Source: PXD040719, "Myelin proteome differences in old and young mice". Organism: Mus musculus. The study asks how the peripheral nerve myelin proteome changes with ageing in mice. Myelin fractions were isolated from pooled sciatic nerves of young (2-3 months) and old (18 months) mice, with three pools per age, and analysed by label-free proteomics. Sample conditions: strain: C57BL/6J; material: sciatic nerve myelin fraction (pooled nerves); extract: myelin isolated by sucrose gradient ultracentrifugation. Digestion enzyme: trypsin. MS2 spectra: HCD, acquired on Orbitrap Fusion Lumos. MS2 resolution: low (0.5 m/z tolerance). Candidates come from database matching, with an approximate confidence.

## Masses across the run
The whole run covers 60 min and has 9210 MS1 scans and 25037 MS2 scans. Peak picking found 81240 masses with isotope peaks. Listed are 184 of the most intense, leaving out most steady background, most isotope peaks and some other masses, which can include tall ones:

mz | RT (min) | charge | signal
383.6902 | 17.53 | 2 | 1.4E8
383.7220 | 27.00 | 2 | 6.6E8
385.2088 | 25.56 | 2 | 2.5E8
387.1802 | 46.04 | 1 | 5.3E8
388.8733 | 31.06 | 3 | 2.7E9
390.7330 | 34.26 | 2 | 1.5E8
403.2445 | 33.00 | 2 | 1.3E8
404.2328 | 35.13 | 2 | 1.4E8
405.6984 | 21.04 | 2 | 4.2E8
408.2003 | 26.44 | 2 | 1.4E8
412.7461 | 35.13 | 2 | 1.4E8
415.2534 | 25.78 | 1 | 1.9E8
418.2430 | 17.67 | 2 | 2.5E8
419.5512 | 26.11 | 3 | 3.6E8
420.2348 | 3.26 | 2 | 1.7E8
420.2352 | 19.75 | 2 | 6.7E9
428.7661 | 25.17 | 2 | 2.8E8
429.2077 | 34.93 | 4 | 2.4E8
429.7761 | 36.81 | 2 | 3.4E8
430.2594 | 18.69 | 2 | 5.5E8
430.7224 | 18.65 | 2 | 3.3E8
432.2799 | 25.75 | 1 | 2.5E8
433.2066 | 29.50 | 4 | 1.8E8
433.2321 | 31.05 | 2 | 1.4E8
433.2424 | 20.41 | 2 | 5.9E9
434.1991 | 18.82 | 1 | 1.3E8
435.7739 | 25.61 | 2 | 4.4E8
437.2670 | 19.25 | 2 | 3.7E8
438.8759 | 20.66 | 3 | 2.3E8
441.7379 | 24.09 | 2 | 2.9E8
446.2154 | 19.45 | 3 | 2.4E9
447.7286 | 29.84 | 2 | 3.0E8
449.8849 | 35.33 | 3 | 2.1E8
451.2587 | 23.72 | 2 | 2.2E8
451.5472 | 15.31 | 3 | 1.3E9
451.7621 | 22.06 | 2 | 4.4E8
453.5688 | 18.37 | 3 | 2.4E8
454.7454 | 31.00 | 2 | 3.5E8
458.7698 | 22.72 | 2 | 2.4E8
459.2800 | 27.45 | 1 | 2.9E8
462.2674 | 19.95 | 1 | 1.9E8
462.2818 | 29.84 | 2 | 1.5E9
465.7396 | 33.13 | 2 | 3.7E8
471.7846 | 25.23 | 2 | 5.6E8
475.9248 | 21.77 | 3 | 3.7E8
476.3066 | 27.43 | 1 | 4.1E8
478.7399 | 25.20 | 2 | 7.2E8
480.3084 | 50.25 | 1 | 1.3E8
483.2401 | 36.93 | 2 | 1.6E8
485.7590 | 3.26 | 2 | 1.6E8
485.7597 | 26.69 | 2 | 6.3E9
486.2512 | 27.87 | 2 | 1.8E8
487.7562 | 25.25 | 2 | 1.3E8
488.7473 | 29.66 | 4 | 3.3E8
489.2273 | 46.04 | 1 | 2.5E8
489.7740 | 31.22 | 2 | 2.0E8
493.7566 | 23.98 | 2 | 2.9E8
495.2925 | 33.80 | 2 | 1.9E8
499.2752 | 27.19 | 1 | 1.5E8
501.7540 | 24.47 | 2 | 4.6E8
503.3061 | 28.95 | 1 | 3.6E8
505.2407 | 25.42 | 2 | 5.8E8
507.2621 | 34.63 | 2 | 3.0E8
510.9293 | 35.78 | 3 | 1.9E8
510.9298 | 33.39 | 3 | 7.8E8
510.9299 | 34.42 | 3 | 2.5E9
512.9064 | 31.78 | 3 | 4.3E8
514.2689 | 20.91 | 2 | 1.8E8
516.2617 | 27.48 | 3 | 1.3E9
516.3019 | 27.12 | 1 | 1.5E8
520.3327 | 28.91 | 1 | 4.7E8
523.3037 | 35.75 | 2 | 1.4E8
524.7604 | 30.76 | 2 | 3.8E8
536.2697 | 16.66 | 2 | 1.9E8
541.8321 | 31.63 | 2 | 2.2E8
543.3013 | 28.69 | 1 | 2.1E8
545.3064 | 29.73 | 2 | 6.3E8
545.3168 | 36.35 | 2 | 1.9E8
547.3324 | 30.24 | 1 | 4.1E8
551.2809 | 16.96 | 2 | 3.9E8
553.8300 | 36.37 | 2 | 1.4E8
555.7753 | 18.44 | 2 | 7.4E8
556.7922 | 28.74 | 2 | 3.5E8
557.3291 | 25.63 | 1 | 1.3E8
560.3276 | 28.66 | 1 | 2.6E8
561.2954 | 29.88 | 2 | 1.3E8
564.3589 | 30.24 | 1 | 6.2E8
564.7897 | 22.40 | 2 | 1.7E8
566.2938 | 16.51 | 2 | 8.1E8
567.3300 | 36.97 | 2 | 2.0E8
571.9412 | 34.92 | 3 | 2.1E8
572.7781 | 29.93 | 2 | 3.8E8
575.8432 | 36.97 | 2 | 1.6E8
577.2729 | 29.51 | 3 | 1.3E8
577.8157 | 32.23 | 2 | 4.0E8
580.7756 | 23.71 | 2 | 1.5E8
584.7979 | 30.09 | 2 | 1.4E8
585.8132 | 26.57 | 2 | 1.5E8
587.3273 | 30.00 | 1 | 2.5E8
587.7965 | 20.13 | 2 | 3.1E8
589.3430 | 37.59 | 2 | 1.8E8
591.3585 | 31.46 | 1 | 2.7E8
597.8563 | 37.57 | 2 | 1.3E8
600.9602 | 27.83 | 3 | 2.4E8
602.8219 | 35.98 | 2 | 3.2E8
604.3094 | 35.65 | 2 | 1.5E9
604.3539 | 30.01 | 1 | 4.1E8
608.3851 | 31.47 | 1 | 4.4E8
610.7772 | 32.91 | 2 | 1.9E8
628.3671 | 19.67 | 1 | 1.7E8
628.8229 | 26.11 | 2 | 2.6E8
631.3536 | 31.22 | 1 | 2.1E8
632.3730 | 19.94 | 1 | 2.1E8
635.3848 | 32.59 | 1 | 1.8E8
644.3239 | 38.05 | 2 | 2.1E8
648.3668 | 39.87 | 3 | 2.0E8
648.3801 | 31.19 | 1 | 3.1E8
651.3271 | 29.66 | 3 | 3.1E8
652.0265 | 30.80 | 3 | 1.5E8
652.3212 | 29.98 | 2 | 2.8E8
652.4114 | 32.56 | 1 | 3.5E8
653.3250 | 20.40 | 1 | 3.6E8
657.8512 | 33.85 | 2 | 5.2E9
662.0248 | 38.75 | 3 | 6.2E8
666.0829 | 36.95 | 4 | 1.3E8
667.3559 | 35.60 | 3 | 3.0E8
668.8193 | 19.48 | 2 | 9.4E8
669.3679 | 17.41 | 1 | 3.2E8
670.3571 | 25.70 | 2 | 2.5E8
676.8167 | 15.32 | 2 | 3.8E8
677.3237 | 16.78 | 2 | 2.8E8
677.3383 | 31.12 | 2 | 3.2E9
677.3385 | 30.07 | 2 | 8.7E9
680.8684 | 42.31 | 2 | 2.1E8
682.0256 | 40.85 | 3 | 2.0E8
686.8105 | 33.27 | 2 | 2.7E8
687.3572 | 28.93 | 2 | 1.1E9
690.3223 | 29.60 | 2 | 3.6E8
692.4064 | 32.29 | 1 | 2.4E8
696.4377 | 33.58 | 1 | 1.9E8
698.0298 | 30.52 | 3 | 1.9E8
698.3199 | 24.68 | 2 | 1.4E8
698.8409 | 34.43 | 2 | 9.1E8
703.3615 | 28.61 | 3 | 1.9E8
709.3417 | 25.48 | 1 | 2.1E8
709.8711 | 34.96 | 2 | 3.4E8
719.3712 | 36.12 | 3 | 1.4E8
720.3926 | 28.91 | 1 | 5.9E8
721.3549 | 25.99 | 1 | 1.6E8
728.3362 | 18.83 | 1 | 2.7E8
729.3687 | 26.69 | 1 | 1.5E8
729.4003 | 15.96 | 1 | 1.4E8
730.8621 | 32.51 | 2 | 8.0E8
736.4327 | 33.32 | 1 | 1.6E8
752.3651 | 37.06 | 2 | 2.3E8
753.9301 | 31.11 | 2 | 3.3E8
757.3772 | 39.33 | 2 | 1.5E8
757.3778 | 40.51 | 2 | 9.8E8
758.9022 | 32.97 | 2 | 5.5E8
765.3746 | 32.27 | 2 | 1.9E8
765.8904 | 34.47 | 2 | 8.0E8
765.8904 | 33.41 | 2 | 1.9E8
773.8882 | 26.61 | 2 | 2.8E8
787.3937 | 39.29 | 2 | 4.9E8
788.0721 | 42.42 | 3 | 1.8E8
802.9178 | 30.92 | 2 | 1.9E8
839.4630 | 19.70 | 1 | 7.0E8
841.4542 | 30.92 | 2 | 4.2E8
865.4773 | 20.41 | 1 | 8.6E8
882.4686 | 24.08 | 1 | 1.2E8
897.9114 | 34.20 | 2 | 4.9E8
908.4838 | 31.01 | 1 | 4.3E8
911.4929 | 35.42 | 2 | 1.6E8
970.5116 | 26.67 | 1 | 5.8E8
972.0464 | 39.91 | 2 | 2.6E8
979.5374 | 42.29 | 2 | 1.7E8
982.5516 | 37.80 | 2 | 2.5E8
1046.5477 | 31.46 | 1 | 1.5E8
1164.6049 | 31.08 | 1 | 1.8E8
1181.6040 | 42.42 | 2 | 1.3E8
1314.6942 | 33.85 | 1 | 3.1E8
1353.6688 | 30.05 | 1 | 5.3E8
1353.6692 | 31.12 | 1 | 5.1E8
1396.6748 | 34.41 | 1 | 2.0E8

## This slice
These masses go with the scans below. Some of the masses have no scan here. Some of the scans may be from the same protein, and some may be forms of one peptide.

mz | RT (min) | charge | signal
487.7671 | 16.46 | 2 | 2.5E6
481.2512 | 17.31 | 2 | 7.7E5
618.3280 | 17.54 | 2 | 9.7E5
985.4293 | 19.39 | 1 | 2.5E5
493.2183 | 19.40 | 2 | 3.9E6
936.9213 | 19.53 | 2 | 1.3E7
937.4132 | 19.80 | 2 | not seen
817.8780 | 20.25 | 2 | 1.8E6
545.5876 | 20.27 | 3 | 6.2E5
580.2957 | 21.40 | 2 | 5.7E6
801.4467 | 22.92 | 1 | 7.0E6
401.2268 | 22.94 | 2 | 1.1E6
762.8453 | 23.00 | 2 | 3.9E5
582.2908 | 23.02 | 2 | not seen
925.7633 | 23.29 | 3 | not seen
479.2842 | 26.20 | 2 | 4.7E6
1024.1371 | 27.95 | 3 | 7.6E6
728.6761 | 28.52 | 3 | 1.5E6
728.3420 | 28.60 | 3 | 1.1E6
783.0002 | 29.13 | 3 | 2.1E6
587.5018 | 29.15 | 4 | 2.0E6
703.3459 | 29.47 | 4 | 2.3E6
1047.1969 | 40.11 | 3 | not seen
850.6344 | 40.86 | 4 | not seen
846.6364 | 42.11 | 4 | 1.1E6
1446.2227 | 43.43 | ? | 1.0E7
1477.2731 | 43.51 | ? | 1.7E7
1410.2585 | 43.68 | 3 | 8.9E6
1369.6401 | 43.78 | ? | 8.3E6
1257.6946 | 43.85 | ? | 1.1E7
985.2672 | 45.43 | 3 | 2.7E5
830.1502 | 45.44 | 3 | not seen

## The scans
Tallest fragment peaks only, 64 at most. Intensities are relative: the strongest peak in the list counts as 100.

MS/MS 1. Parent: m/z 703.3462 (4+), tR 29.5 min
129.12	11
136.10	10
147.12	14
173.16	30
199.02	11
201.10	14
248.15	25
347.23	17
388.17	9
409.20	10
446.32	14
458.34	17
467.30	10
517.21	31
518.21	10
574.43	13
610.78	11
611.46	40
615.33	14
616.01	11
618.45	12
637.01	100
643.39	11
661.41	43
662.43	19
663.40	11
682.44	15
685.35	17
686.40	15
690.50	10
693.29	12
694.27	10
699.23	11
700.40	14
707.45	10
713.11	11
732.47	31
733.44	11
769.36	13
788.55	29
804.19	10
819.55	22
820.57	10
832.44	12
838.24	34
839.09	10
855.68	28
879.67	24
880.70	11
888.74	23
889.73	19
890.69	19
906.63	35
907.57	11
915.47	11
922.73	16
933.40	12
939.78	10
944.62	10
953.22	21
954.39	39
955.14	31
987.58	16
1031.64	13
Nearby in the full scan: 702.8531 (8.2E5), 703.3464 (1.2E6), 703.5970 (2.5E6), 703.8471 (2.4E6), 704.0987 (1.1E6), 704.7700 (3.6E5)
Peak labels:
- y1 +K, 147.12
- y2 +T, 248.15
- y3 +V, 347.23
- y4 +V, 446.32
- y5 +Q, 574.43
- y6 +S, 661.41
- y7 +A, 732.47
- y8 +S, 819.55
- y9 +S, 906.63
- y12++ +VTE, 618.45
- y15++ +AHY, 804.19
- y18++ +VAT, 939.78
- b3 +YSH, 388.17
- b4 +E, 517.21
- b6 +PA, 685.35
- b7 +F, 832.44
- b8 +T, 933.40
- b8++, 467.30
- b14++, 788.55
- b15++ +V, 838.24
- b17++ +TE, 953.22
- y1-H2O, 129.12
- y6-H2O, 643.39
- b8-H2O, 915.47
- b18-H2O++, 987.58
- b16++ or b25+++, 888.74
- imm Y, 136.10
- b4 iso1, 518.21
- y6 iso1, 662.43
- y7 iso1, 733.44
- y8 iso1, 820.57
- y9 iso1, 907.57
Rank 1: YSHEPAFTVATAHYVTESSASQVVTK
How sure: 0.99
Other possibilities: none close
Protein: Erythrocyte membrane protein band 4.1 like 3 (Epb41l3, A0A5F8MPE1)

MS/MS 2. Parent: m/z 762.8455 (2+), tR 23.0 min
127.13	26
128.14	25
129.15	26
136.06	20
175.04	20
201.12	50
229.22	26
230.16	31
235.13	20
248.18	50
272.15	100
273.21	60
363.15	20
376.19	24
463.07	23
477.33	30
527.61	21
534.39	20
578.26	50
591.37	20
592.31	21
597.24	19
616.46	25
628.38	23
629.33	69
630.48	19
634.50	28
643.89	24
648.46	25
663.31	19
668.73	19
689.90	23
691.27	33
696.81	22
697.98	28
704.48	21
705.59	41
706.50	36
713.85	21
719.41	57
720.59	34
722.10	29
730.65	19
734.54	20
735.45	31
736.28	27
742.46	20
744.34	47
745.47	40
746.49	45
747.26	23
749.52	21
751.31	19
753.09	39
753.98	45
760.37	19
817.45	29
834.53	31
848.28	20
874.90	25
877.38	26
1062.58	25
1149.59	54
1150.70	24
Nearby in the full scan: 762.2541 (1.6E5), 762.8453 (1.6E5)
Peak labels:
- y3 +SEK, 363.15
- y4 +N, 477.33
- y7 +QQT, 834.53
- y9 +DL, 1062.58
- y10 +S, 1149.59
- y12++ +IM[Oxidation], 705.59
- b2 +DI, 229.22
- b3 +M[Oxidation], 376.19
- b4 +S, 463.07
- b6 +DL, 691.27
- y1-H2O, 129.15
- y7-NH3, 817.45
- a2, 201.12
- b5 or y5, 578.26
- precursor-H2O++, 753.98
- y10 iso1, 1150.70
Rank 1: DIM[Oxidation]SDLQQTNSEK
How sure: 0.99
Other possibilities: none close
Protein: Utrophin (Utrn, E9Q6R7)

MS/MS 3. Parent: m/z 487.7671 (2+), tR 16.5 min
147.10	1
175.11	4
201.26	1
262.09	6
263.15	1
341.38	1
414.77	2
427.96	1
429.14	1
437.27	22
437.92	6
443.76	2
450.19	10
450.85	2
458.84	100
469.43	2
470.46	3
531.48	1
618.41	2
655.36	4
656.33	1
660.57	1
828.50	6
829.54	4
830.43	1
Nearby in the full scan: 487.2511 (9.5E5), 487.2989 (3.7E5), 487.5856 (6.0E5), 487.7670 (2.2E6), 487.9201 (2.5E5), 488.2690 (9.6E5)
Peak labels:
- y4, 458.84
- y8++, 437.27
- b8, 828.50
- b8 iso1, 829.54
Rank 1: TKQTGNPTK
How sure: 0.70
Other possibilities: none close
Protein: Prenylcysteine oxidase 1 (Pcyox1, Q9CQF9), if the peptide is right

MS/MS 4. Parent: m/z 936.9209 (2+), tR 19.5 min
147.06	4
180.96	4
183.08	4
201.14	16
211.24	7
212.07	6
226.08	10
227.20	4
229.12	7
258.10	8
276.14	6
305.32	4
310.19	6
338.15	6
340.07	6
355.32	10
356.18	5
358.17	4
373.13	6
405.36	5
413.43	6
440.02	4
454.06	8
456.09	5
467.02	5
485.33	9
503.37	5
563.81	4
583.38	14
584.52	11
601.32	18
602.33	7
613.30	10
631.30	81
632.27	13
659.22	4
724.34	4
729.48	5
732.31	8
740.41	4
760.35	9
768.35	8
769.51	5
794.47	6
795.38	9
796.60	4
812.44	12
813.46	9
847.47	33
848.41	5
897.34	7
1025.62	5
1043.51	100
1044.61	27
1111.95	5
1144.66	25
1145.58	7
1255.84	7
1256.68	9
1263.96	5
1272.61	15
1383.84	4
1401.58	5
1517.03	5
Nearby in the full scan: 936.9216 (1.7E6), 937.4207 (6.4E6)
Peak labels:
- y1 +K, 147.06
- y2 +E, 276.14
- y3 +E, 405.36
- y5 +PE, 631.30
- y6 +E, 760.35
- y7 +S, 847.47
- y9 +PV, 1043.51
- y10 +T, 1144.66
- y11 +Q, 1272.61
- y12 +E, 1401.58
- b2 +EV, 229.12
- b3 +E, 358.17
- b5 +NE, 601.32
- y2-H2O, 258.10
- y5-H2O, 613.30
- y9-H2O, 1025.62
- y10-H2O++, 563.81
- b2-H2O, 211.24
- b3-H2O, 340.07
- b5-H2O, 583.38
- b7-H2O, 812.44
- a2, 201.14
- b5 iso1, 602.33
- y5 iso1, 632.27
- y7 iso1, 848.41
- y9 iso1, 1044.61
- y10 iso1, 1145.58
Rank 1: EVENEQTPVSEPEEEK
How sure: 0.99
Other possibilities: none close
Protein: Band 4.1-like protein 2 (Epb41l2, O70318)

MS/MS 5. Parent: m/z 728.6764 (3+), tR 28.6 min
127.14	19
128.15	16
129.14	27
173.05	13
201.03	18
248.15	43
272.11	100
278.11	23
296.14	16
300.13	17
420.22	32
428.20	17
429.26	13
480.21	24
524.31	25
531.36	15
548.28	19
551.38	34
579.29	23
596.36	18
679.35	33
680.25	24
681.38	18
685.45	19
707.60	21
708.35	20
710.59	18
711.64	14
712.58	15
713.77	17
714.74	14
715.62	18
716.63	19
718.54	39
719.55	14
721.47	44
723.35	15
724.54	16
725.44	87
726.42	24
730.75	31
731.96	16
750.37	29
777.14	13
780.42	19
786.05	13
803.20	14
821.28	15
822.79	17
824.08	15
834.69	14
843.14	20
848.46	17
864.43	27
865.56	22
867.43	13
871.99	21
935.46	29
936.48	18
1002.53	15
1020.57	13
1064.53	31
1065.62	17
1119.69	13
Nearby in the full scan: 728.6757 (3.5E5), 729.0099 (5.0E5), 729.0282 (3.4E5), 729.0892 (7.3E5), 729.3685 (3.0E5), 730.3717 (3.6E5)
Peak labels:
- y4, 420.22
- y5 +Q, 548.28
- y6 +M, 679.35
- y7 +A, 750.37
- y8 +N, 864.43
- y9 +A, 935.46
- y10 +E, 1064.53
- b7, 725.44
- b10 +PPT, 1020.57
- b11 +V, 1119.69
- y1-H2O, 129.14
- b5-H2O, 480.21
- b6-H2O, 579.29
- b10-H2O, 1002.53
- b11-H2O++, 551.38
- b7-NH3 or b14-H2O++, 708.35
- b7 iso1, 726.42
- y9 iso1, 936.48
- y10 iso1, 1065.62
Rank 1: EPAPCVQPPTVEANAMQTGDK picked at isotope +1
How sure: 0.99
Other possibilities: none close
Protein: Breast carcinoma-amplified sequence 1 homolog (Bcas1, Q80YN3)

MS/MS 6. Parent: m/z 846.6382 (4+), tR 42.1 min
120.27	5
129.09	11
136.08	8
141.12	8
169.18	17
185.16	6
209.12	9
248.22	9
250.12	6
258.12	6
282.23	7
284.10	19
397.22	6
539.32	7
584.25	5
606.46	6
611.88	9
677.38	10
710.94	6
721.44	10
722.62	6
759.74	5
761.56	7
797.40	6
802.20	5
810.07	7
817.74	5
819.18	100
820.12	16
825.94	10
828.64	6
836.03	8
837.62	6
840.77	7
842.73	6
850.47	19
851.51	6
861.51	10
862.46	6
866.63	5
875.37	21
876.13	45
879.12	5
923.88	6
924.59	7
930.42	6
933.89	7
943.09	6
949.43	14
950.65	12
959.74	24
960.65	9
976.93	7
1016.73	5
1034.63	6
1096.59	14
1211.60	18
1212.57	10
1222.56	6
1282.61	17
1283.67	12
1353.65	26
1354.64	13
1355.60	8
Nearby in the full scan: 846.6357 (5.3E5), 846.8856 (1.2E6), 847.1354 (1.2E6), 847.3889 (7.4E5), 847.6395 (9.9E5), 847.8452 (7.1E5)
Peak labels:
- y2 +CK, 250.12
- y6, 721.44
- y7 +E, 850.47
- y8 +V, 949.43
- y9 +F, 1096.59
- y10 +D, 1211.60
- y11 +A, 1282.61
- b2 +AH, 209.12
- b11, 1222.56
- b11++, 611.88
- b14++ +MPA, 761.56
- b15++ +D, 819.18
- b16++ +L, 875.37
- b18++ +PA, 959.74
- y1-H2O, 129.09
- a3, 284.10
- a4, 397.22
- b12++ or y12++, 677.38
- y12 or b12, 1353.65
- imm F, 120.27
- y10 iso1, 1212.57
- y11 iso1, 1283.67
Rank 1: AHCLSEVEHDTMPADLPAIAADFVEDQEVCK
How sure: 0.99
Other possibilities: none close
Protein: Albumin (Alb, P07724)

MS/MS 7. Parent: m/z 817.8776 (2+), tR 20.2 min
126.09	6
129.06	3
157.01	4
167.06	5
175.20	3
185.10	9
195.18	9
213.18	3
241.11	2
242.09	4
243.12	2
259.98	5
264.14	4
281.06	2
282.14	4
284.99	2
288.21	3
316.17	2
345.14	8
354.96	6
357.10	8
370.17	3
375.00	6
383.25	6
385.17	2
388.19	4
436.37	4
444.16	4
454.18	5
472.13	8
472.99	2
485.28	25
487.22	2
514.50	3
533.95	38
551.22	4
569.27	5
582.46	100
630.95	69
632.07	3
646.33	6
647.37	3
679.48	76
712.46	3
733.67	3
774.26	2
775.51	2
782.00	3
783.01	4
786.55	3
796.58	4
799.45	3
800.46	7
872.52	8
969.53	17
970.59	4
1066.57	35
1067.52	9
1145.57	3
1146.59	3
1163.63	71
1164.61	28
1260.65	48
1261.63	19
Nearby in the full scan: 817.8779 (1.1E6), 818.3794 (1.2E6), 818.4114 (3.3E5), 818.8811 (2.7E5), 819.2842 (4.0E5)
Peak labels:
- y1 +R, 175.20
- y6, 646.33
- y7 +E, 775.51
- y8 +P, 872.52
- y9 +P, 969.53
- y9++, 485.28
- y10 +P, 1066.57
- y10++, 533.95
- y11 +P, 1163.63
- y11++, 582.46
- y12 +P, 1260.65
- y12++, 630.95
- y13++ +P, 679.48
- b5, 472.13
- b6 +P, 569.27
- y11-H2O, 1145.57
- b4-H2O, 357.10
- b5-H2O, 454.18
- b6-H2O, 551.22
- a5, 444.16
- b5 iso1, 472.99
- y6 iso1, 647.37
- y9 iso1, 970.59
- y10 iso1, 1067.52
- y11 iso1, 1164.61
- y12 iso1, 1261.63
Rank 1: SCSPPPPPPEPTSEGR
How sure: 0.99
Other possibilities: none close
Protein: Breast carcinoma-amplified sequence 1 homolog (Bcas1, Q80YN3)

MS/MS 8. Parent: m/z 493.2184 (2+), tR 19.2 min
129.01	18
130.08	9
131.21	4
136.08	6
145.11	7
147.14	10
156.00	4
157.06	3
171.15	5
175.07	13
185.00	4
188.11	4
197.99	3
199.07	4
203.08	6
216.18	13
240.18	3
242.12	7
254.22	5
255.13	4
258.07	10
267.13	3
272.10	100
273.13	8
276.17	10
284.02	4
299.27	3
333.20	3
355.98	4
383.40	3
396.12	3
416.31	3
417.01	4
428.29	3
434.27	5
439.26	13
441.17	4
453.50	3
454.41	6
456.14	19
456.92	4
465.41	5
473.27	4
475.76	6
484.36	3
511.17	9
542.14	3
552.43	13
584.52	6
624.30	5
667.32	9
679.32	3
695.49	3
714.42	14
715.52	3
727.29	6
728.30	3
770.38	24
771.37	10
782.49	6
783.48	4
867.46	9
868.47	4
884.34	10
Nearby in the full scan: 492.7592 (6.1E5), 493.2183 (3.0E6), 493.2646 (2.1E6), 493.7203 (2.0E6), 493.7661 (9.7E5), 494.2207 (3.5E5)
Peak labels:
- y1 +K, 147.14
- y2 +E, 276.17
- y3 +Y, 439.26
- y4 +L, 552.43
- y5 +D, 667.32
- y6 +C, 770.38
- y7 +N, 884.34
- b2 +TN, 216.18
- y7-NH3, 867.46
- b2-NH3, 199.07
- a2, 188.11
- imm Y, 136.08
- y6 iso1, 771.37
- y7-NH3 iso1, 868.47
Rank 1: TNCDLYEK
How sure: 0.99
Other possibilities: none close
Protein: Albumin (Alb, P07724)

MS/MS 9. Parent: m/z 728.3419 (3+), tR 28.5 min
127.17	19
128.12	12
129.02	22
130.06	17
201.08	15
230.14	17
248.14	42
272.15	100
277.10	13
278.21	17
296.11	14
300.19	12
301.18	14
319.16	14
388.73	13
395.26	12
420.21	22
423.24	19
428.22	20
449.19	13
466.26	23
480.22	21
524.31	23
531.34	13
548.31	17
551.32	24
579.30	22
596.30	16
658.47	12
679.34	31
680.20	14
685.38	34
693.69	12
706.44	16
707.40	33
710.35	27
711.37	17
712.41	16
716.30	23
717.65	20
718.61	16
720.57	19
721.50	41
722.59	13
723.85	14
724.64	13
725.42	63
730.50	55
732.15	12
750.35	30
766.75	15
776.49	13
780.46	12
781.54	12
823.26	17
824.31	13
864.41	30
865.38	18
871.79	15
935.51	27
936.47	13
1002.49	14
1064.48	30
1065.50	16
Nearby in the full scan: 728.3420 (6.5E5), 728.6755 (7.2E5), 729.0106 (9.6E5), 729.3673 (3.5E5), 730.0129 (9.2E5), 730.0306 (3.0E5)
Peak labels:
- y3 +GDK, 319.16
- y4 +T, 420.21
- y5 +Q, 548.31
- y6 +M, 679.34
- y7 +A, 750.35
- y8 +N, 864.41
- y9 +A, 935.51
- y10 +E, 1064.48
- b4, 395.26
- b7 +CVQ, 725.42
- b14++, 717.65
- y3-H2O, 301.18
- b5-H2O, 480.22
- b6-H2O, 579.30
- b7-H2O, 707.40
- b10-H2O, 1002.49
- b11-H2O++, 551.32
- y6 iso1, 680.20
- y8 iso1, 865.38
- y9 iso1, 936.47
- y10 iso1, 1065.50
Rank 1: EPAPCVQPPTVEANAMQTGDK
How sure: 0.99
Other possibilities: none close
Protein: Breast carcinoma-amplified sequence 1 homolog (Bcas1, Q80YN3)

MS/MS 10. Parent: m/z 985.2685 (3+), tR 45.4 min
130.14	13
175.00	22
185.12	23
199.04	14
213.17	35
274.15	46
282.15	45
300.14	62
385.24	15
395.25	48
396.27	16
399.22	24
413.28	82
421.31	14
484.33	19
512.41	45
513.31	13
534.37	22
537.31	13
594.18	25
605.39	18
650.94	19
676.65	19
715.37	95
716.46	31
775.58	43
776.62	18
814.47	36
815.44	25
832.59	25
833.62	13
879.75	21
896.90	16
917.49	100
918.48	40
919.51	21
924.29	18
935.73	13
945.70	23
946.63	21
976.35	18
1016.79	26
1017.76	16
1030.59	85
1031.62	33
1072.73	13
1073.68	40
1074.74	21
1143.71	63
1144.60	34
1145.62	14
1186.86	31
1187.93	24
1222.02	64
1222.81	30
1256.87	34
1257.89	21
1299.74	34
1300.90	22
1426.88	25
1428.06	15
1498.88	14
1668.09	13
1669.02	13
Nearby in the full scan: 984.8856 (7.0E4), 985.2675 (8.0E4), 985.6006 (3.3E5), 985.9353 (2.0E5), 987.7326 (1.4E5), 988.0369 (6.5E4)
Peak labels:
- y1 +R, 175.00
- y2 +V, 274.15
- y6, 715.37
- y7 +V, 814.47
- y8 +C, 917.49
- y9 +L, 1030.59
- y10 +L, 1143.71
- y11 +L, 1256.87
- y13 +GL, 1426.88
- y16 +GLA, 1668.09
- y24++, 1222.02
- b2 +LV, 213.17
- b3 +S, 300.14
- b4 +L, 413.28
- b5 +V, 512.41
- b3-H2O, 282.15
- b4-H2O, 395.25
- a2, 185.12
- b4-H2O iso1, 396.27
- b5 iso1, 513.31
- y6 iso1, 716.46
- y8 iso1, 918.48
- y9 iso1, 1031.62
- y10 iso1, 1144.60
- y11 iso1, 1257.89
- y13 iso1, 1428.06
- y16 iso1, 1669.02
Rank 1: LVSLVPPLLLAAVGLAGLLLLCVPTQDVR
How sure: 0.99
Other possibilities: none close
Protein: Ectonucleoside triphosphate diphosphohydrolase 2 (Entpd2, O55026)

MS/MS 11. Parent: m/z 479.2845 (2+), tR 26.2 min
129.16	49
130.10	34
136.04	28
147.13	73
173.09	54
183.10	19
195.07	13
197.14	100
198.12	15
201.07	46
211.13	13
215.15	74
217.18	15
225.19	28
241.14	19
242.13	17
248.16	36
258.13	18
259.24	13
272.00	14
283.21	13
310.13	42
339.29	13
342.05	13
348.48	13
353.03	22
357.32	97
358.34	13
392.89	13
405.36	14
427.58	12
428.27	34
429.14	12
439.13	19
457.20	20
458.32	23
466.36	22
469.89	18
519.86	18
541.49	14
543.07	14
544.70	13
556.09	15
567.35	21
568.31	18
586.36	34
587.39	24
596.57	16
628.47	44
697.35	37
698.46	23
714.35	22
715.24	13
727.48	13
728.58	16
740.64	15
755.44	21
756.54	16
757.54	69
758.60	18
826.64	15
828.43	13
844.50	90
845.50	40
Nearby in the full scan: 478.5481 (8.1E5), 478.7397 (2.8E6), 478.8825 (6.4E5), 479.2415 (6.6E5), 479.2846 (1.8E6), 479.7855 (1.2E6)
Peak labels:
- y1 +K, 147.13
- y3 +PI, 357.32
- y4 +A, 428.27
- y5 +L, 541.49
- y6 +S, 628.47
- y7 +E, 757.54
- y8 +S, 844.50
- b2 +LS, 201.07
- y1-H2O, 129.16
- y3-H2O, 339.29
- b2-H2O, 183.10
- a2, 173.09
- y3 iso1, 358.34
- y4 iso1, 429.14
- y7 iso1, 758.60
- y8 iso1, 845.50
Rank 1: LSESLAPIK
How sure: 0.99
Other possibilities: none close
Protein: Erythrocyte membrane protein band 4.1 like 3 (Epb41l3, A0A5F8MPE1)

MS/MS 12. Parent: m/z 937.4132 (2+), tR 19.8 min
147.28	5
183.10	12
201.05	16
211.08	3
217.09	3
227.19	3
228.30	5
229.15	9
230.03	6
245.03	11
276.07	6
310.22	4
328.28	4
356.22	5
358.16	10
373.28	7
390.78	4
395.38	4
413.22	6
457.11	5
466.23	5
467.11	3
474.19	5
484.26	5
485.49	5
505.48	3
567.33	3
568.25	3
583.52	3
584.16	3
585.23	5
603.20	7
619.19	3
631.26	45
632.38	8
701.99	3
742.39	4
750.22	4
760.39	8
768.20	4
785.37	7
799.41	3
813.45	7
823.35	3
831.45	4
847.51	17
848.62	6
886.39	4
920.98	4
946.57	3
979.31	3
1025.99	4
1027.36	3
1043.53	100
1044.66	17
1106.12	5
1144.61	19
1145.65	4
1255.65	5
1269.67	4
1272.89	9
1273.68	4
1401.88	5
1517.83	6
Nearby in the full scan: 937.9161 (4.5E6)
Relative to scan 4, the neutral mass is about 0.98 Da heavier. Recurring here: scan 4's y1, y2, y5, y6, y7, y9, y10 and y11.
Peak labels:
- y1 +K, 147.28
- y2 +E, 276.07
- y5 +PEE, 631.26
- y6 +E, 760.39
- y7 +S, 847.51
- y8 +V, 946.57
- y9 +P, 1043.53
- y10 +T, 1144.61
- y11 +Q, 1272.89
- y14++ +EN[Deamidated]E, 823.35
- b2 +EV, 229.15
- b3 +E, 358.16
- b7, 831.45
- b9 +PV, 1027.36
- y6-H2O, 742.39
- y11-NH3, 1255.65
- b2-H2O, 211.08
- b5-H2O, 584.16
- b5-NH3, 585.23
- b7-H2O, 813.45
- a2, 201.05
- y5 iso1, 632.38
- y7 iso1, 848.62
- y9 iso1, 1044.66
- y10 iso1, 1145.65
Rank 1: EVEN[Deamidated]EQTPVSEPEEEK
How sure: 0.70
Other possibilities: EVENEQ[Deamidated]TPVSEPEEEK (0.25)
Same sequence; the site is what is uncertain.
Protein: Band 4.1-like protein 2 (Epb41l2, O70318)

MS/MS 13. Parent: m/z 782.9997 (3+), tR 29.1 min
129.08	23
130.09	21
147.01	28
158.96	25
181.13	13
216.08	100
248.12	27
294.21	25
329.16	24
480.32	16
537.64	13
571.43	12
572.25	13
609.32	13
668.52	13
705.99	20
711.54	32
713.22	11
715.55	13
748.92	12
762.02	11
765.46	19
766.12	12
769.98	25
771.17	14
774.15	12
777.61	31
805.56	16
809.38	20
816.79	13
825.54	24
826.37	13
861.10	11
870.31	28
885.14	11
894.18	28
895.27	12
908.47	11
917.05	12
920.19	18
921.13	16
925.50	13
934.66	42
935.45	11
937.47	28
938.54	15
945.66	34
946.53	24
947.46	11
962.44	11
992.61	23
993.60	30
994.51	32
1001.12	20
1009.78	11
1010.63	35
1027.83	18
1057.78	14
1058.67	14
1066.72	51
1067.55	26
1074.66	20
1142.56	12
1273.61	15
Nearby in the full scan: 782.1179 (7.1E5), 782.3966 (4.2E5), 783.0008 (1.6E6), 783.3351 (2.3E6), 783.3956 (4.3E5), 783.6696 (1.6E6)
Peak labels:
- y1 +K, 147.01
- y2 +F, 294.21
- y3 +W, 480.32
- y4 +E, 609.32
- y6 +AE, 809.38
- y7 +Q, 937.47
- y13++, 825.54
- y14++ +H, 894.18
- y15++ +C, 945.66
- y16++ +E, 1009.78
- y17++ +L, 1066.72
- y17+++, 711.54
- b2 +SQ, 216.08
- b3 +L, 329.16
- b10, 1142.56
- b11 +M, 1273.61
- b12++ +H, 705.99
- b13++ +Q, 769.98
- b14++ +A, 805.56
- b15++ +E, 870.31
- b16++ +E, 934.66
- y1-H2O, 129.08
- b16-H2O++, 925.50
- imm W, 158.96
- y7 iso1, 938.54
Rank 1: SQLECHSDQNMHQAEEWFK
How sure: 0.99
Other possibilities: none close
Protein: Neurofilament medium polypeptide (Nefm, P08553)

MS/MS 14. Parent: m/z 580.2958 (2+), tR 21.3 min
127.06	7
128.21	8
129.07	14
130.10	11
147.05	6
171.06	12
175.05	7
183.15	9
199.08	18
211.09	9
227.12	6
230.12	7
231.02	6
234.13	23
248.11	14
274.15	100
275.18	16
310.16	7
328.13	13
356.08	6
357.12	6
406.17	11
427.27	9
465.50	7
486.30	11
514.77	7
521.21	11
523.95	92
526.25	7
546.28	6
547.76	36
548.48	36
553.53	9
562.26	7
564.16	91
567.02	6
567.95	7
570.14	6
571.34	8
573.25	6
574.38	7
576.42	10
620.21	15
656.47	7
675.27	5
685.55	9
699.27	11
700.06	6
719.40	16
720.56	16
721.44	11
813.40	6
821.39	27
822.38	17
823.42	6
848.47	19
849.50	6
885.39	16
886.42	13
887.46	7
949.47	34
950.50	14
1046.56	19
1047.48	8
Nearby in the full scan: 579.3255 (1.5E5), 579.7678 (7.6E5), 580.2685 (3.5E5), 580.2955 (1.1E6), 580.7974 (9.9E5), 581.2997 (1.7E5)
Peak labels:
- y1 +K, 147.05
- y2 +S, 234.13
- y4 +GD, 406.17
- y5 +D, 521.21
- y6 +V, 620.21
- y7 +V, 719.40
- y8 +E, 848.47
- y9 +T, 949.47
- y10 +P, 1046.56
- y10++, 523.95
- b2 +IP, 211.09
- y1-H2O, 129.07
- y10-H2O++, 514.77
- a2, 183.15
- precursor-H2O++, 571.34
- y8 iso1, 849.50
- y9 iso1, 950.50
- y10 iso1, 1047.48
Rank 1: IPTEVVDGDSK
How sure: 0.99
Other possibilities: none close
Protein: Erythrocyte membrane protein band 4.1 like 3 (Epb41l3, A0A5F8MPE1)

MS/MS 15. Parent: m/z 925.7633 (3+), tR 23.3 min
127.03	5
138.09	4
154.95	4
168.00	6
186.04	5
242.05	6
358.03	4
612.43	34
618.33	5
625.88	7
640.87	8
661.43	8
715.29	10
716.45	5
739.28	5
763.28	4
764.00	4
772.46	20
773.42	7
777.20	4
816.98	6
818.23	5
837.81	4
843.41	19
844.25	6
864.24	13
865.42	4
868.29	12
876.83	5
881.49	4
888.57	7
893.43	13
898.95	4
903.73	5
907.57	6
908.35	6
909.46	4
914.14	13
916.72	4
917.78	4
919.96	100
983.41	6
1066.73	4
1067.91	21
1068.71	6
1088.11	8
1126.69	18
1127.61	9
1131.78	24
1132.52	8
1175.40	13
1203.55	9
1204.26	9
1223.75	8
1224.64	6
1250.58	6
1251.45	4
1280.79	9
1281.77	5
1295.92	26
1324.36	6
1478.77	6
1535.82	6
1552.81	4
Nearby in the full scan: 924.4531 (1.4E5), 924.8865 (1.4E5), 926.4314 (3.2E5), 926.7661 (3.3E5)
Peak labels:
- y6, 618.33
- y7 +P, 715.29
- y8 +G, 772.46
- y9 +A, 843.41
- y12 +P[Oxidation]GL, 1126.69
- y13 +P, 1223.75
- y13++, 612.43
- y14 +G, 1280.79
- y14++, 640.87
- y19++, 888.57
- y23++, 1088.11
- y24++ +S, 1131.78
- y25++ +S, 1175.40
- y26++ +G, 1203.55
- y28++ +PS, 1295.92
- y28+++, 864.24
- y29++ +G, 1324.36
- b17, 1552.81
- b17++, 777.20
- b14-NH3, 1250.58
- b16-NH3, 1478.77
- b17-NH3, 1535.82
- precursor-H2O+++, 919.96
- y7 iso1, 716.45
- y8 iso1, 773.42
- y9 iso1, 844.25
- y12 iso1, 1127.61
- y13 iso1, 1224.64
- b14-NH3 iso1, 1251.45
- y14 iso1, 1281.77
Rank 1: QGPSGSSGERGPP[Oxidation]GPMGPP[Oxidation]GLAGPP[Oxidation]GESGR
How sure: 0.60
Other possibilities: QGPSGSSGERGPPGPM[Oxidation]GPP[Oxidation]GLAGPP[Oxidation]GESGR (0.05)
Same sequence; the site is what is uncertain.
Protein: Collagen alpha-1(I) chain (Col1a1, P11087), if the peptide is right

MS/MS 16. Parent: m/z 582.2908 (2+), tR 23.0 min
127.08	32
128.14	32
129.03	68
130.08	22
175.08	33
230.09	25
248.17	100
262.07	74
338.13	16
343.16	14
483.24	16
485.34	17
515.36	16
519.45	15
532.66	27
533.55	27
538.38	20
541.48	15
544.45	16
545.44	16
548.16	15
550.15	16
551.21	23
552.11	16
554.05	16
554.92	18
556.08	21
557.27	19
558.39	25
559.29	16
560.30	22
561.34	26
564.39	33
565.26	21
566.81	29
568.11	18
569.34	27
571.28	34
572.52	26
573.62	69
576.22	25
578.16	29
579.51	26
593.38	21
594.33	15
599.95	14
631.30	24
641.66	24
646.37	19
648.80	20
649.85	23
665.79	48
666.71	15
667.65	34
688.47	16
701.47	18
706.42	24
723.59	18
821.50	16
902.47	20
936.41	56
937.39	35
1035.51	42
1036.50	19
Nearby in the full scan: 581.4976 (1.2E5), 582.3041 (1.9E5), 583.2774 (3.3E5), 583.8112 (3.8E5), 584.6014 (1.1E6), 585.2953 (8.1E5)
Peak labels:
- y1 +R, 175.08
- y2 +S, 262.07
- y5 +ICD, 593.38
- y6 +I, 706.42
- y7 +D, 821.50
- y8 +D, 936.41
- y9 +V, 1035.51
- b3 +KVD, 343.16
- b5 +DI, 571.28
- b8 +ICD, 902.47
- y5-NH3, 576.22
- precursor-H2O++, 573.62
- y8 iso1, 937.39
- y9 iso1, 1036.50
Rank 1: KVDDIICDSR
How sure: 0.99
Other possibilities: none close
Protein: Laminin subunit beta-1 (Lamb1, P02469)

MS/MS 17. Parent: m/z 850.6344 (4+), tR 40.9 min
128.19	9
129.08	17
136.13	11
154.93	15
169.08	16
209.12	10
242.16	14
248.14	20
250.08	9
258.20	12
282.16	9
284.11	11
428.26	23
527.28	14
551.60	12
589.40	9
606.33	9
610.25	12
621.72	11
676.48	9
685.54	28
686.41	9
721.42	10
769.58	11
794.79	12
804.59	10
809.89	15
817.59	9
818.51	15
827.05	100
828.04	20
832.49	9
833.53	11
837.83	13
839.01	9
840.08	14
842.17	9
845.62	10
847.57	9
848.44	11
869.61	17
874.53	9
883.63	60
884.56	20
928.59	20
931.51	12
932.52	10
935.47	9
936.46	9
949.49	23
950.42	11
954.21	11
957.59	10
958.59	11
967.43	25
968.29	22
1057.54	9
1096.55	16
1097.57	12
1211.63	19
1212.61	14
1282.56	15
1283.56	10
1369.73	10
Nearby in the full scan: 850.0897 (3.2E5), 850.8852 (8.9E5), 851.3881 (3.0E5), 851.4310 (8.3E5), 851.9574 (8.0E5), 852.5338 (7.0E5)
Compared with scan 6, this peptide measures about 15.98 Da heavier. Recurring here: that scan's b2, y2, y6, y8, y9, y10 and y11. Shifted by that mass, divided by the ion's charge: that scan's b15++ to 827.05, b16++ to 883.63.
Peak labels:
- y2 +CK, 250.08
- y5 +QEV, 606.33
- y6 +D, 721.42
- y8 +VE, 949.49
- y9 +F, 1096.55
- y10 +D, 1211.63
- y11 +A, 1282.56
- b2 +AH, 209.12
- b8, 869.61
- b12, 1369.73
- b12++, 685.54
- b15++ +PAD, 827.05
- b16++ +L, 883.63
- y1-H2O, 129.08
- y7-H2O, 832.49
- a3, 284.11
- y5-NH3 or b16+++, 589.40
- b14++ or y14++, 769.58
- y16++ or b16-H2O++, 874.53
- b18-H2O++ or y18-H2O++, 958.59
- y18++ or b18++, 967.43
- y8 iso1, 950.42
- y9 iso1, 1097.57
- y10 iso1, 1212.61
- y11 iso1, 1283.56
Rank 1: AHCLSEVEHDTM[Oxidation]PADLPAIAADFVEDQEVCK
How sure: 0.98
Other possibilities: none close
Protein: Albumin (Alb, P07724)

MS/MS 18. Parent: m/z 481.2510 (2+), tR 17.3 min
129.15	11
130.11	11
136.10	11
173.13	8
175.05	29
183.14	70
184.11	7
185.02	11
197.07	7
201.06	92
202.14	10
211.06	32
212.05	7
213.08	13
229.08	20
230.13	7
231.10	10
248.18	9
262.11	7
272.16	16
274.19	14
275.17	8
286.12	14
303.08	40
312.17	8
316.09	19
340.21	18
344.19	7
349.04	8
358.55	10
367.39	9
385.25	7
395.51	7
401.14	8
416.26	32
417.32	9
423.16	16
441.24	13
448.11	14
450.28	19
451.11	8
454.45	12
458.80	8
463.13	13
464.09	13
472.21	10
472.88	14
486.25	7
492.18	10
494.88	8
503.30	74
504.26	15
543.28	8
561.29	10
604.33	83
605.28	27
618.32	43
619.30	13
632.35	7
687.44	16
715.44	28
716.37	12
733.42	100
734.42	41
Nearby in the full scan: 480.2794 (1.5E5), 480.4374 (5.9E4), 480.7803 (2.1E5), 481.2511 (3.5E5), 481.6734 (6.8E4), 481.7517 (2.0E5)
Peak labels:
- y1 +R, 175.05
- y2 +Q, 303.08
- y3 +L, 416.26
- y4 +S, 503.30
- y5 +T, 604.33
- y6 +E, 733.42
- y6++, 367.39
- b2 +EV, 229.08
- y2-NH3, 286.12
- y4-NH3, 486.25
- b2-H2O, 211.06
- b3-H2O, 340.21
- b4-H2O, 441.24
- a2, 201.06
- precursor-H2O++, 472.21
- y3 iso1, 417.32
- y4 iso1, 504.26
- y5 iso1, 605.28
- y6 iso1, 734.42
Rank 1: EVETSLQR
How sure: 0.99
Other possibilities: none close
Protein: Utrophin (Utrn, E9Q6R7)

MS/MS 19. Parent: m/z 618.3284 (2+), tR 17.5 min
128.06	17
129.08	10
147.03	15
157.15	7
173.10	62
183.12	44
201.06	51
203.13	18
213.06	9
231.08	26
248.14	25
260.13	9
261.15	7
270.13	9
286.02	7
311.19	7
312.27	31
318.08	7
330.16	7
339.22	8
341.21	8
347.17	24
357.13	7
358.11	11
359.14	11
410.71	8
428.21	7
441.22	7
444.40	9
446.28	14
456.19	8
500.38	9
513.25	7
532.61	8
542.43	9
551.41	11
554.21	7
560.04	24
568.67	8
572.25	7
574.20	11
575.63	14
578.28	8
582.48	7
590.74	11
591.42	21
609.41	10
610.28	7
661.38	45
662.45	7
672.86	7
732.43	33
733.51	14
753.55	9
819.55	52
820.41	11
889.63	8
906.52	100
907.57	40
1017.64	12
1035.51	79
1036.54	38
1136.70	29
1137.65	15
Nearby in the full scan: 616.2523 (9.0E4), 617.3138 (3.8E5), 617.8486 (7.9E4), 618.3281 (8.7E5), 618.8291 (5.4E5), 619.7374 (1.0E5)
Against scan 1, the neutral mass is about 1574.71 Da lighter. Recurring here: that scan's y2, y3, y4, y5, y6, y7, y8 and y9.
Peak labels:
- y1 +K, 147.03
- y2 +T, 248.14
- y3 +V, 347.17
- y4 +V, 446.28
- y5 +Q, 574.20
- y6 +S, 661.38
- y7 +A, 732.43
- y8 +S, 819.55
- y8++, 410.71
- y9 +S, 906.52
- y10 +E, 1035.51
- y11 +T, 1136.70
- b2 +VT, 201.06
- y2-NH3, 231.08
- y4-H2O, 428.21
- b2-H2O, 183.12
- b3-H2O, 312.27
- a2, 173.10
- precursor-H2O++, 609.41
- y6 iso1, 662.45
- y7 iso1, 733.51
- y8 iso1, 820.41
- y9 iso1, 907.57
- y10 iso1, 1036.54
- y11 iso1, 1137.65
Rank 1: VTESSASQVVTK
How sure: 0.99
Other possibilities: none close
Protein: Erythrocyte membrane protein band 4.1 like 3 (Epb41l3, A0A5F8MPE1)

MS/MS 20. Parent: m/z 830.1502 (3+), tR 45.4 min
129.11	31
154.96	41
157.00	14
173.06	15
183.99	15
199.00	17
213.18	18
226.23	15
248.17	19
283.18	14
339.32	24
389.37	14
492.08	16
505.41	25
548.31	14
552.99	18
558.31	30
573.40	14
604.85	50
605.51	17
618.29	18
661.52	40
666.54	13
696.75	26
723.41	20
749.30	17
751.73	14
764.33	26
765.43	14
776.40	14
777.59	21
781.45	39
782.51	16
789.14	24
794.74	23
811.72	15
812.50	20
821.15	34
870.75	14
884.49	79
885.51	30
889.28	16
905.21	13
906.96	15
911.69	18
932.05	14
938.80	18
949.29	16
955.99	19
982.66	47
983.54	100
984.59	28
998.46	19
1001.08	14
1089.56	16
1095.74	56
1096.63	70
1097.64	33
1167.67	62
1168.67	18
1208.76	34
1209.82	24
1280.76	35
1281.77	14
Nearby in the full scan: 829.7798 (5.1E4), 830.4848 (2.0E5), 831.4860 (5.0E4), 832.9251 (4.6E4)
Peak labels:
- y4, 505.41
- y5 +I, 618.29
- y6 +Y, 781.45
- y7 +C, 884.49
- y8 +V, 983.54
- y9 +I, 1096.63
- y10 +A, 1167.67
- y11 +I, 1280.76
- b10, 911.69
- b11 +A, 982.66
- b12 +I, 1095.74
- b12++, 548.31
- b13 +L, 1208.76
- b13++, 604.85
- b14++ +I, 661.52
- a4, 339.32
- y6 iso1, 782.51
- y7 iso1, 885.51
- y8 iso1, 984.59
- y9 iso1, 1097.64
- y10 iso1, 1168.67
- b13 iso1, 1209.82
- y11 iso1, 1281.77
Rank 1: IGPVGAVVAFAILIAIVCYITQTR
How sure: 0.99
Other possibilities: none close
Protein: Myelin-associated glycoprotein (Mag, P20917)

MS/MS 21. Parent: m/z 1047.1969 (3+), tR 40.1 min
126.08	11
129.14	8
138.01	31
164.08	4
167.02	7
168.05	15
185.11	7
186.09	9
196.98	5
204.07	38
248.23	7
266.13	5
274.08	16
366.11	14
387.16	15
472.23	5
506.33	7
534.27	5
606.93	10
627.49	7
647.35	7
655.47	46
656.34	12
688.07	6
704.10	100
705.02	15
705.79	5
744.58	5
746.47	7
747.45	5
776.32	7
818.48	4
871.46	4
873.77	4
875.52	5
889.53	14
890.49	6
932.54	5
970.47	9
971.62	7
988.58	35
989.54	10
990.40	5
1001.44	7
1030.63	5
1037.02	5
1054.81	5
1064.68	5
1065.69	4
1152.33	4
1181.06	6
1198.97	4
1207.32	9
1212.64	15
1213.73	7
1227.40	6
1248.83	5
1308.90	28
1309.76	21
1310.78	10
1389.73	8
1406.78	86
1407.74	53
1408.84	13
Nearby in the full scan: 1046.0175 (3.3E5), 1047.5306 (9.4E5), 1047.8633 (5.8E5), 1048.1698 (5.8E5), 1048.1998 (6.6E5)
Peak labels:
- y9, 1001.44
- y11 +PN, 1212.64
- y11++, 606.93
- y12 +P, 1309.76
- y13 +P, 1406.78
- y13++, 704.10
- b8, 747.45
- b9 +A, 818.48
- b10 +A, 889.53
- b11 +V, 988.58
- b15++, 688.07
- b10-H2O, 871.46
- b11-H2O, 970.47
- y12++ or y6-H2O, 655.47
- b10 iso1, 890.49
- b11 iso1, 989.54
- y11 iso1, 1213.73
- y12 iso1, 1310.78
- y13 iso1, 1407.74
Rank 1: VLSGSSSEAAVPSVCFLVPPPNQEAQEAVAR
How sure: 0.90
Other possibilities: none close
Protein: Plectin (Plec, Q9QXS1)

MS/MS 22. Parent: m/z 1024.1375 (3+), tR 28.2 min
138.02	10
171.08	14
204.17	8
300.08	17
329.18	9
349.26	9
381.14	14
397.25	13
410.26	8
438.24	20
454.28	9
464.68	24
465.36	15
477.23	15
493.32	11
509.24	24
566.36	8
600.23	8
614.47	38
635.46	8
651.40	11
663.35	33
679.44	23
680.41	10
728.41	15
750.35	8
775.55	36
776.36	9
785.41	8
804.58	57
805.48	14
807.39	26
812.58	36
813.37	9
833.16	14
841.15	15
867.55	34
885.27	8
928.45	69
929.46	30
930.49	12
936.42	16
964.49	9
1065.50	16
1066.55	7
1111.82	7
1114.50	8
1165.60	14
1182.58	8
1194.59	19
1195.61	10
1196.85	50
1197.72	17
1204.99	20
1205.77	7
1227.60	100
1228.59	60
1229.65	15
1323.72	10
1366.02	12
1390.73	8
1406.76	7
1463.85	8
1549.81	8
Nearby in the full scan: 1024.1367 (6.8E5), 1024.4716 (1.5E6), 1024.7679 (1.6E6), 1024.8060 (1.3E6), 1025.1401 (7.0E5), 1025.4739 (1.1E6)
Peak labels:
- y3 +GPR, 329.18
- y6 +GPM, 614.47
- y10, 928.45
- y10++, 464.68
- y12 +GE, 1114.50
- y13 +P[Oxidation], 1227.60
- y17++, 812.58
- y18++ +G, 841.15
- y25++, 1196.85
- y29++, 1366.02
- b2 +GL, 171.08
- b5 +P[Oxidation]GP, 438.24
- b8 +P[Oxidation]GA, 679.44
- b15, 1390.73
- a5, 410.26
- a8, 651.40
- b8 iso1, 680.41
- y10 iso1, 929.46
- y13 iso1, 1228.59
Rank 1: GLP[Oxidation]GPP[Oxidation]GAPGPQGFQGPP[Oxidation]GEP[Oxidation]GEP[Oxidation]GGSGPMGPR
How sure: 0.20
Other possibilities: GLP[Oxidation]GPP[Oxidation]GAP[Oxidation]GPQGFQGPPGEP[Oxidation]GEP[Oxidation]GGSGPMGPR (0.15)
Same sequence; the site is what is uncertain.
Protein: Collagen alpha-1(I) chain (Col1a1, P11087), if the peptide is right

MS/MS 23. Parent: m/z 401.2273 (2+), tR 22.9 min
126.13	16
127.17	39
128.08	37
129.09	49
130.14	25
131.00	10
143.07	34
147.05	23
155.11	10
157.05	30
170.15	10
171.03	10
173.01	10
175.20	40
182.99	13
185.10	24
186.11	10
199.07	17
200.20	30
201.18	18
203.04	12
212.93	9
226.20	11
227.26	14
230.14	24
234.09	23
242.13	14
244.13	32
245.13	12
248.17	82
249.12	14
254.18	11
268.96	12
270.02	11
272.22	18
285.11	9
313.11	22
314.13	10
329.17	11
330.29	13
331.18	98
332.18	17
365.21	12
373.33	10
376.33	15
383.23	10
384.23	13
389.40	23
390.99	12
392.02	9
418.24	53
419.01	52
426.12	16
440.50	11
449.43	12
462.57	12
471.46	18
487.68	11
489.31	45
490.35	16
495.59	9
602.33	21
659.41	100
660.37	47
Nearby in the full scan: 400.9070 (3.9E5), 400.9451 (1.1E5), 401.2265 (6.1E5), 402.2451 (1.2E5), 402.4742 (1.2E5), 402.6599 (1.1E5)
Peak labels:
- y1 +K, 147.05
- y2 +P, 244.13
- y3 +S, 331.18
- y4 +S, 418.24
- y6 +AL, 602.33
- b2 +QA, 200.20
- b4 +AL, 384.23
- y1-H2O, 129.09
- b2-NH3, 182.99
- b3-NH3, 254.18
Rank 1: QAALSSPK
How sure: 0.98
Other possibilities: none close
Protein: Protein SPT2 homolog (Spty2d1, Q68FG3)

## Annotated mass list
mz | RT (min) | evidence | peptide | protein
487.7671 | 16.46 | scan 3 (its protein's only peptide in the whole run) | TKQTGNPTK (uncertain) | Pcyox1, if the peptide is right (rests on one peptide)
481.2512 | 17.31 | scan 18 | EVETSLQR | Utrn
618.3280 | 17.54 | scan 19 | VTESSASQVVTK | Epb41l3
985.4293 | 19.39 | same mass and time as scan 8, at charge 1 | TNCDLYEK | Alb
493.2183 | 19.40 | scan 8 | TNCDLYEK | Alb
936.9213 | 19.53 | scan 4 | EVENEQTPVSEPEEEK | Epb41l2
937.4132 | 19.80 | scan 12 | EVEN[Deamidated]EQTPVSEPEEEK (site uncertain) | Epb41l2
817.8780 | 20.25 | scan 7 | SCSPPPPPPEPTSEGR | Bcas1
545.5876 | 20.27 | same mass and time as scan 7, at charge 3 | SCSPPPPPPEPTSEGR | Bcas1
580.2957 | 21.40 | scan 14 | IPTEVVDGDSK | Epb41l3
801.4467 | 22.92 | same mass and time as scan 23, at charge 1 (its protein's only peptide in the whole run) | QAALSSPK | Spty2d1 (rests on one peptide)
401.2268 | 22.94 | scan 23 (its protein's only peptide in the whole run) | QAALSSPK | Spty2d1 (rests on one peptide)
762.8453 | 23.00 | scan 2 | DIM[Oxidation]SDLQQTNSEK | Utrn
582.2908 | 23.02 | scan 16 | KVDDIICDSR | Lamb1
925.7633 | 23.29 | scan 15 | QGPSGSSGERGPP[Oxidation]GPMGPP[Oxidation]GLAGPP[Oxidation]GESGR (uncertain) | Col1a1, if the peptide is right
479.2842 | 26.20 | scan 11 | LSESLAPIK | Epb41l3
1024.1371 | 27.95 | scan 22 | GLP[Oxidation]GPP[Oxidation]GAPGPQGFQGPP[Oxidation]GEP[Oxidation]GEP[Oxidation]GGSGPMGPR (only a guess) | Col1a1, if the peptide is right
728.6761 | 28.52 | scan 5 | EPAPCVQPPTVEANAMQTGDK picked at isotope +1 | Bcas1
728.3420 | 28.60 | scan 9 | EPAPCVQPPTVEANAMQTGDK | Bcas1
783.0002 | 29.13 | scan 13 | SQLECHSDQNMHQAEEWFK | Nefm
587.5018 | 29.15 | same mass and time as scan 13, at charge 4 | SQLECHSDQNMHQAEEWFK | Nefm
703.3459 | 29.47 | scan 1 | YSHEPAFTVATAHYVTESSASQVVTK | Epb41l3
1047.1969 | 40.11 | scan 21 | VLSGSSSEAAVPSVCFLVPPPNQEAQEAVAR | Plec
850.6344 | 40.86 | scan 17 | AHCLSEVEHDTM[Oxidation]PADLPAIAADFVEDQEVCK | Alb
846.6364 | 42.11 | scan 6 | AHCLSEVEHDTMPADLPAIAADFVEDQEVCK | Alb
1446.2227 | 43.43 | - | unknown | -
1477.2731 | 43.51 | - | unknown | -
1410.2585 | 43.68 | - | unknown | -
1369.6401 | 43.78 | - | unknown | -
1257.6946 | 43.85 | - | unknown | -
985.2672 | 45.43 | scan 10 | LVSLVPPLLLAAVGLAGLLLLCVPTQDVR | Entpd2
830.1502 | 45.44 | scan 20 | IGPVGAVVAFAILIAIVCYITQTR | Mag

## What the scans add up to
- Scans 1, 11, 14 and 19: 4 peptides of Erythrocyte membrane protein band 4.1 like 3 (Epb41l3, A0A5F8MPE1). These scans cover residues 516-526, 655-663 and 722-747 of its 1052 residues.
- Scans 2 and 18: 2 peptides of Utrophin (Utrn, E9Q6R7). These scans cover residues 142-154 and 1078-1085 of its 3430 residues.
- Scans 5, 7 and 9: 2 peptides of Breast carcinoma-amplified sequence 1 homolog (Bcas1, Q80YN3). These scans cover residues 388-403 and 570-590 of its 633 residues.
- Scans 6, 8 and 17: 2 peptides of Albumin (Alb, P07724). These scans cover residues 311-341 and 414-421 of its 608 residues.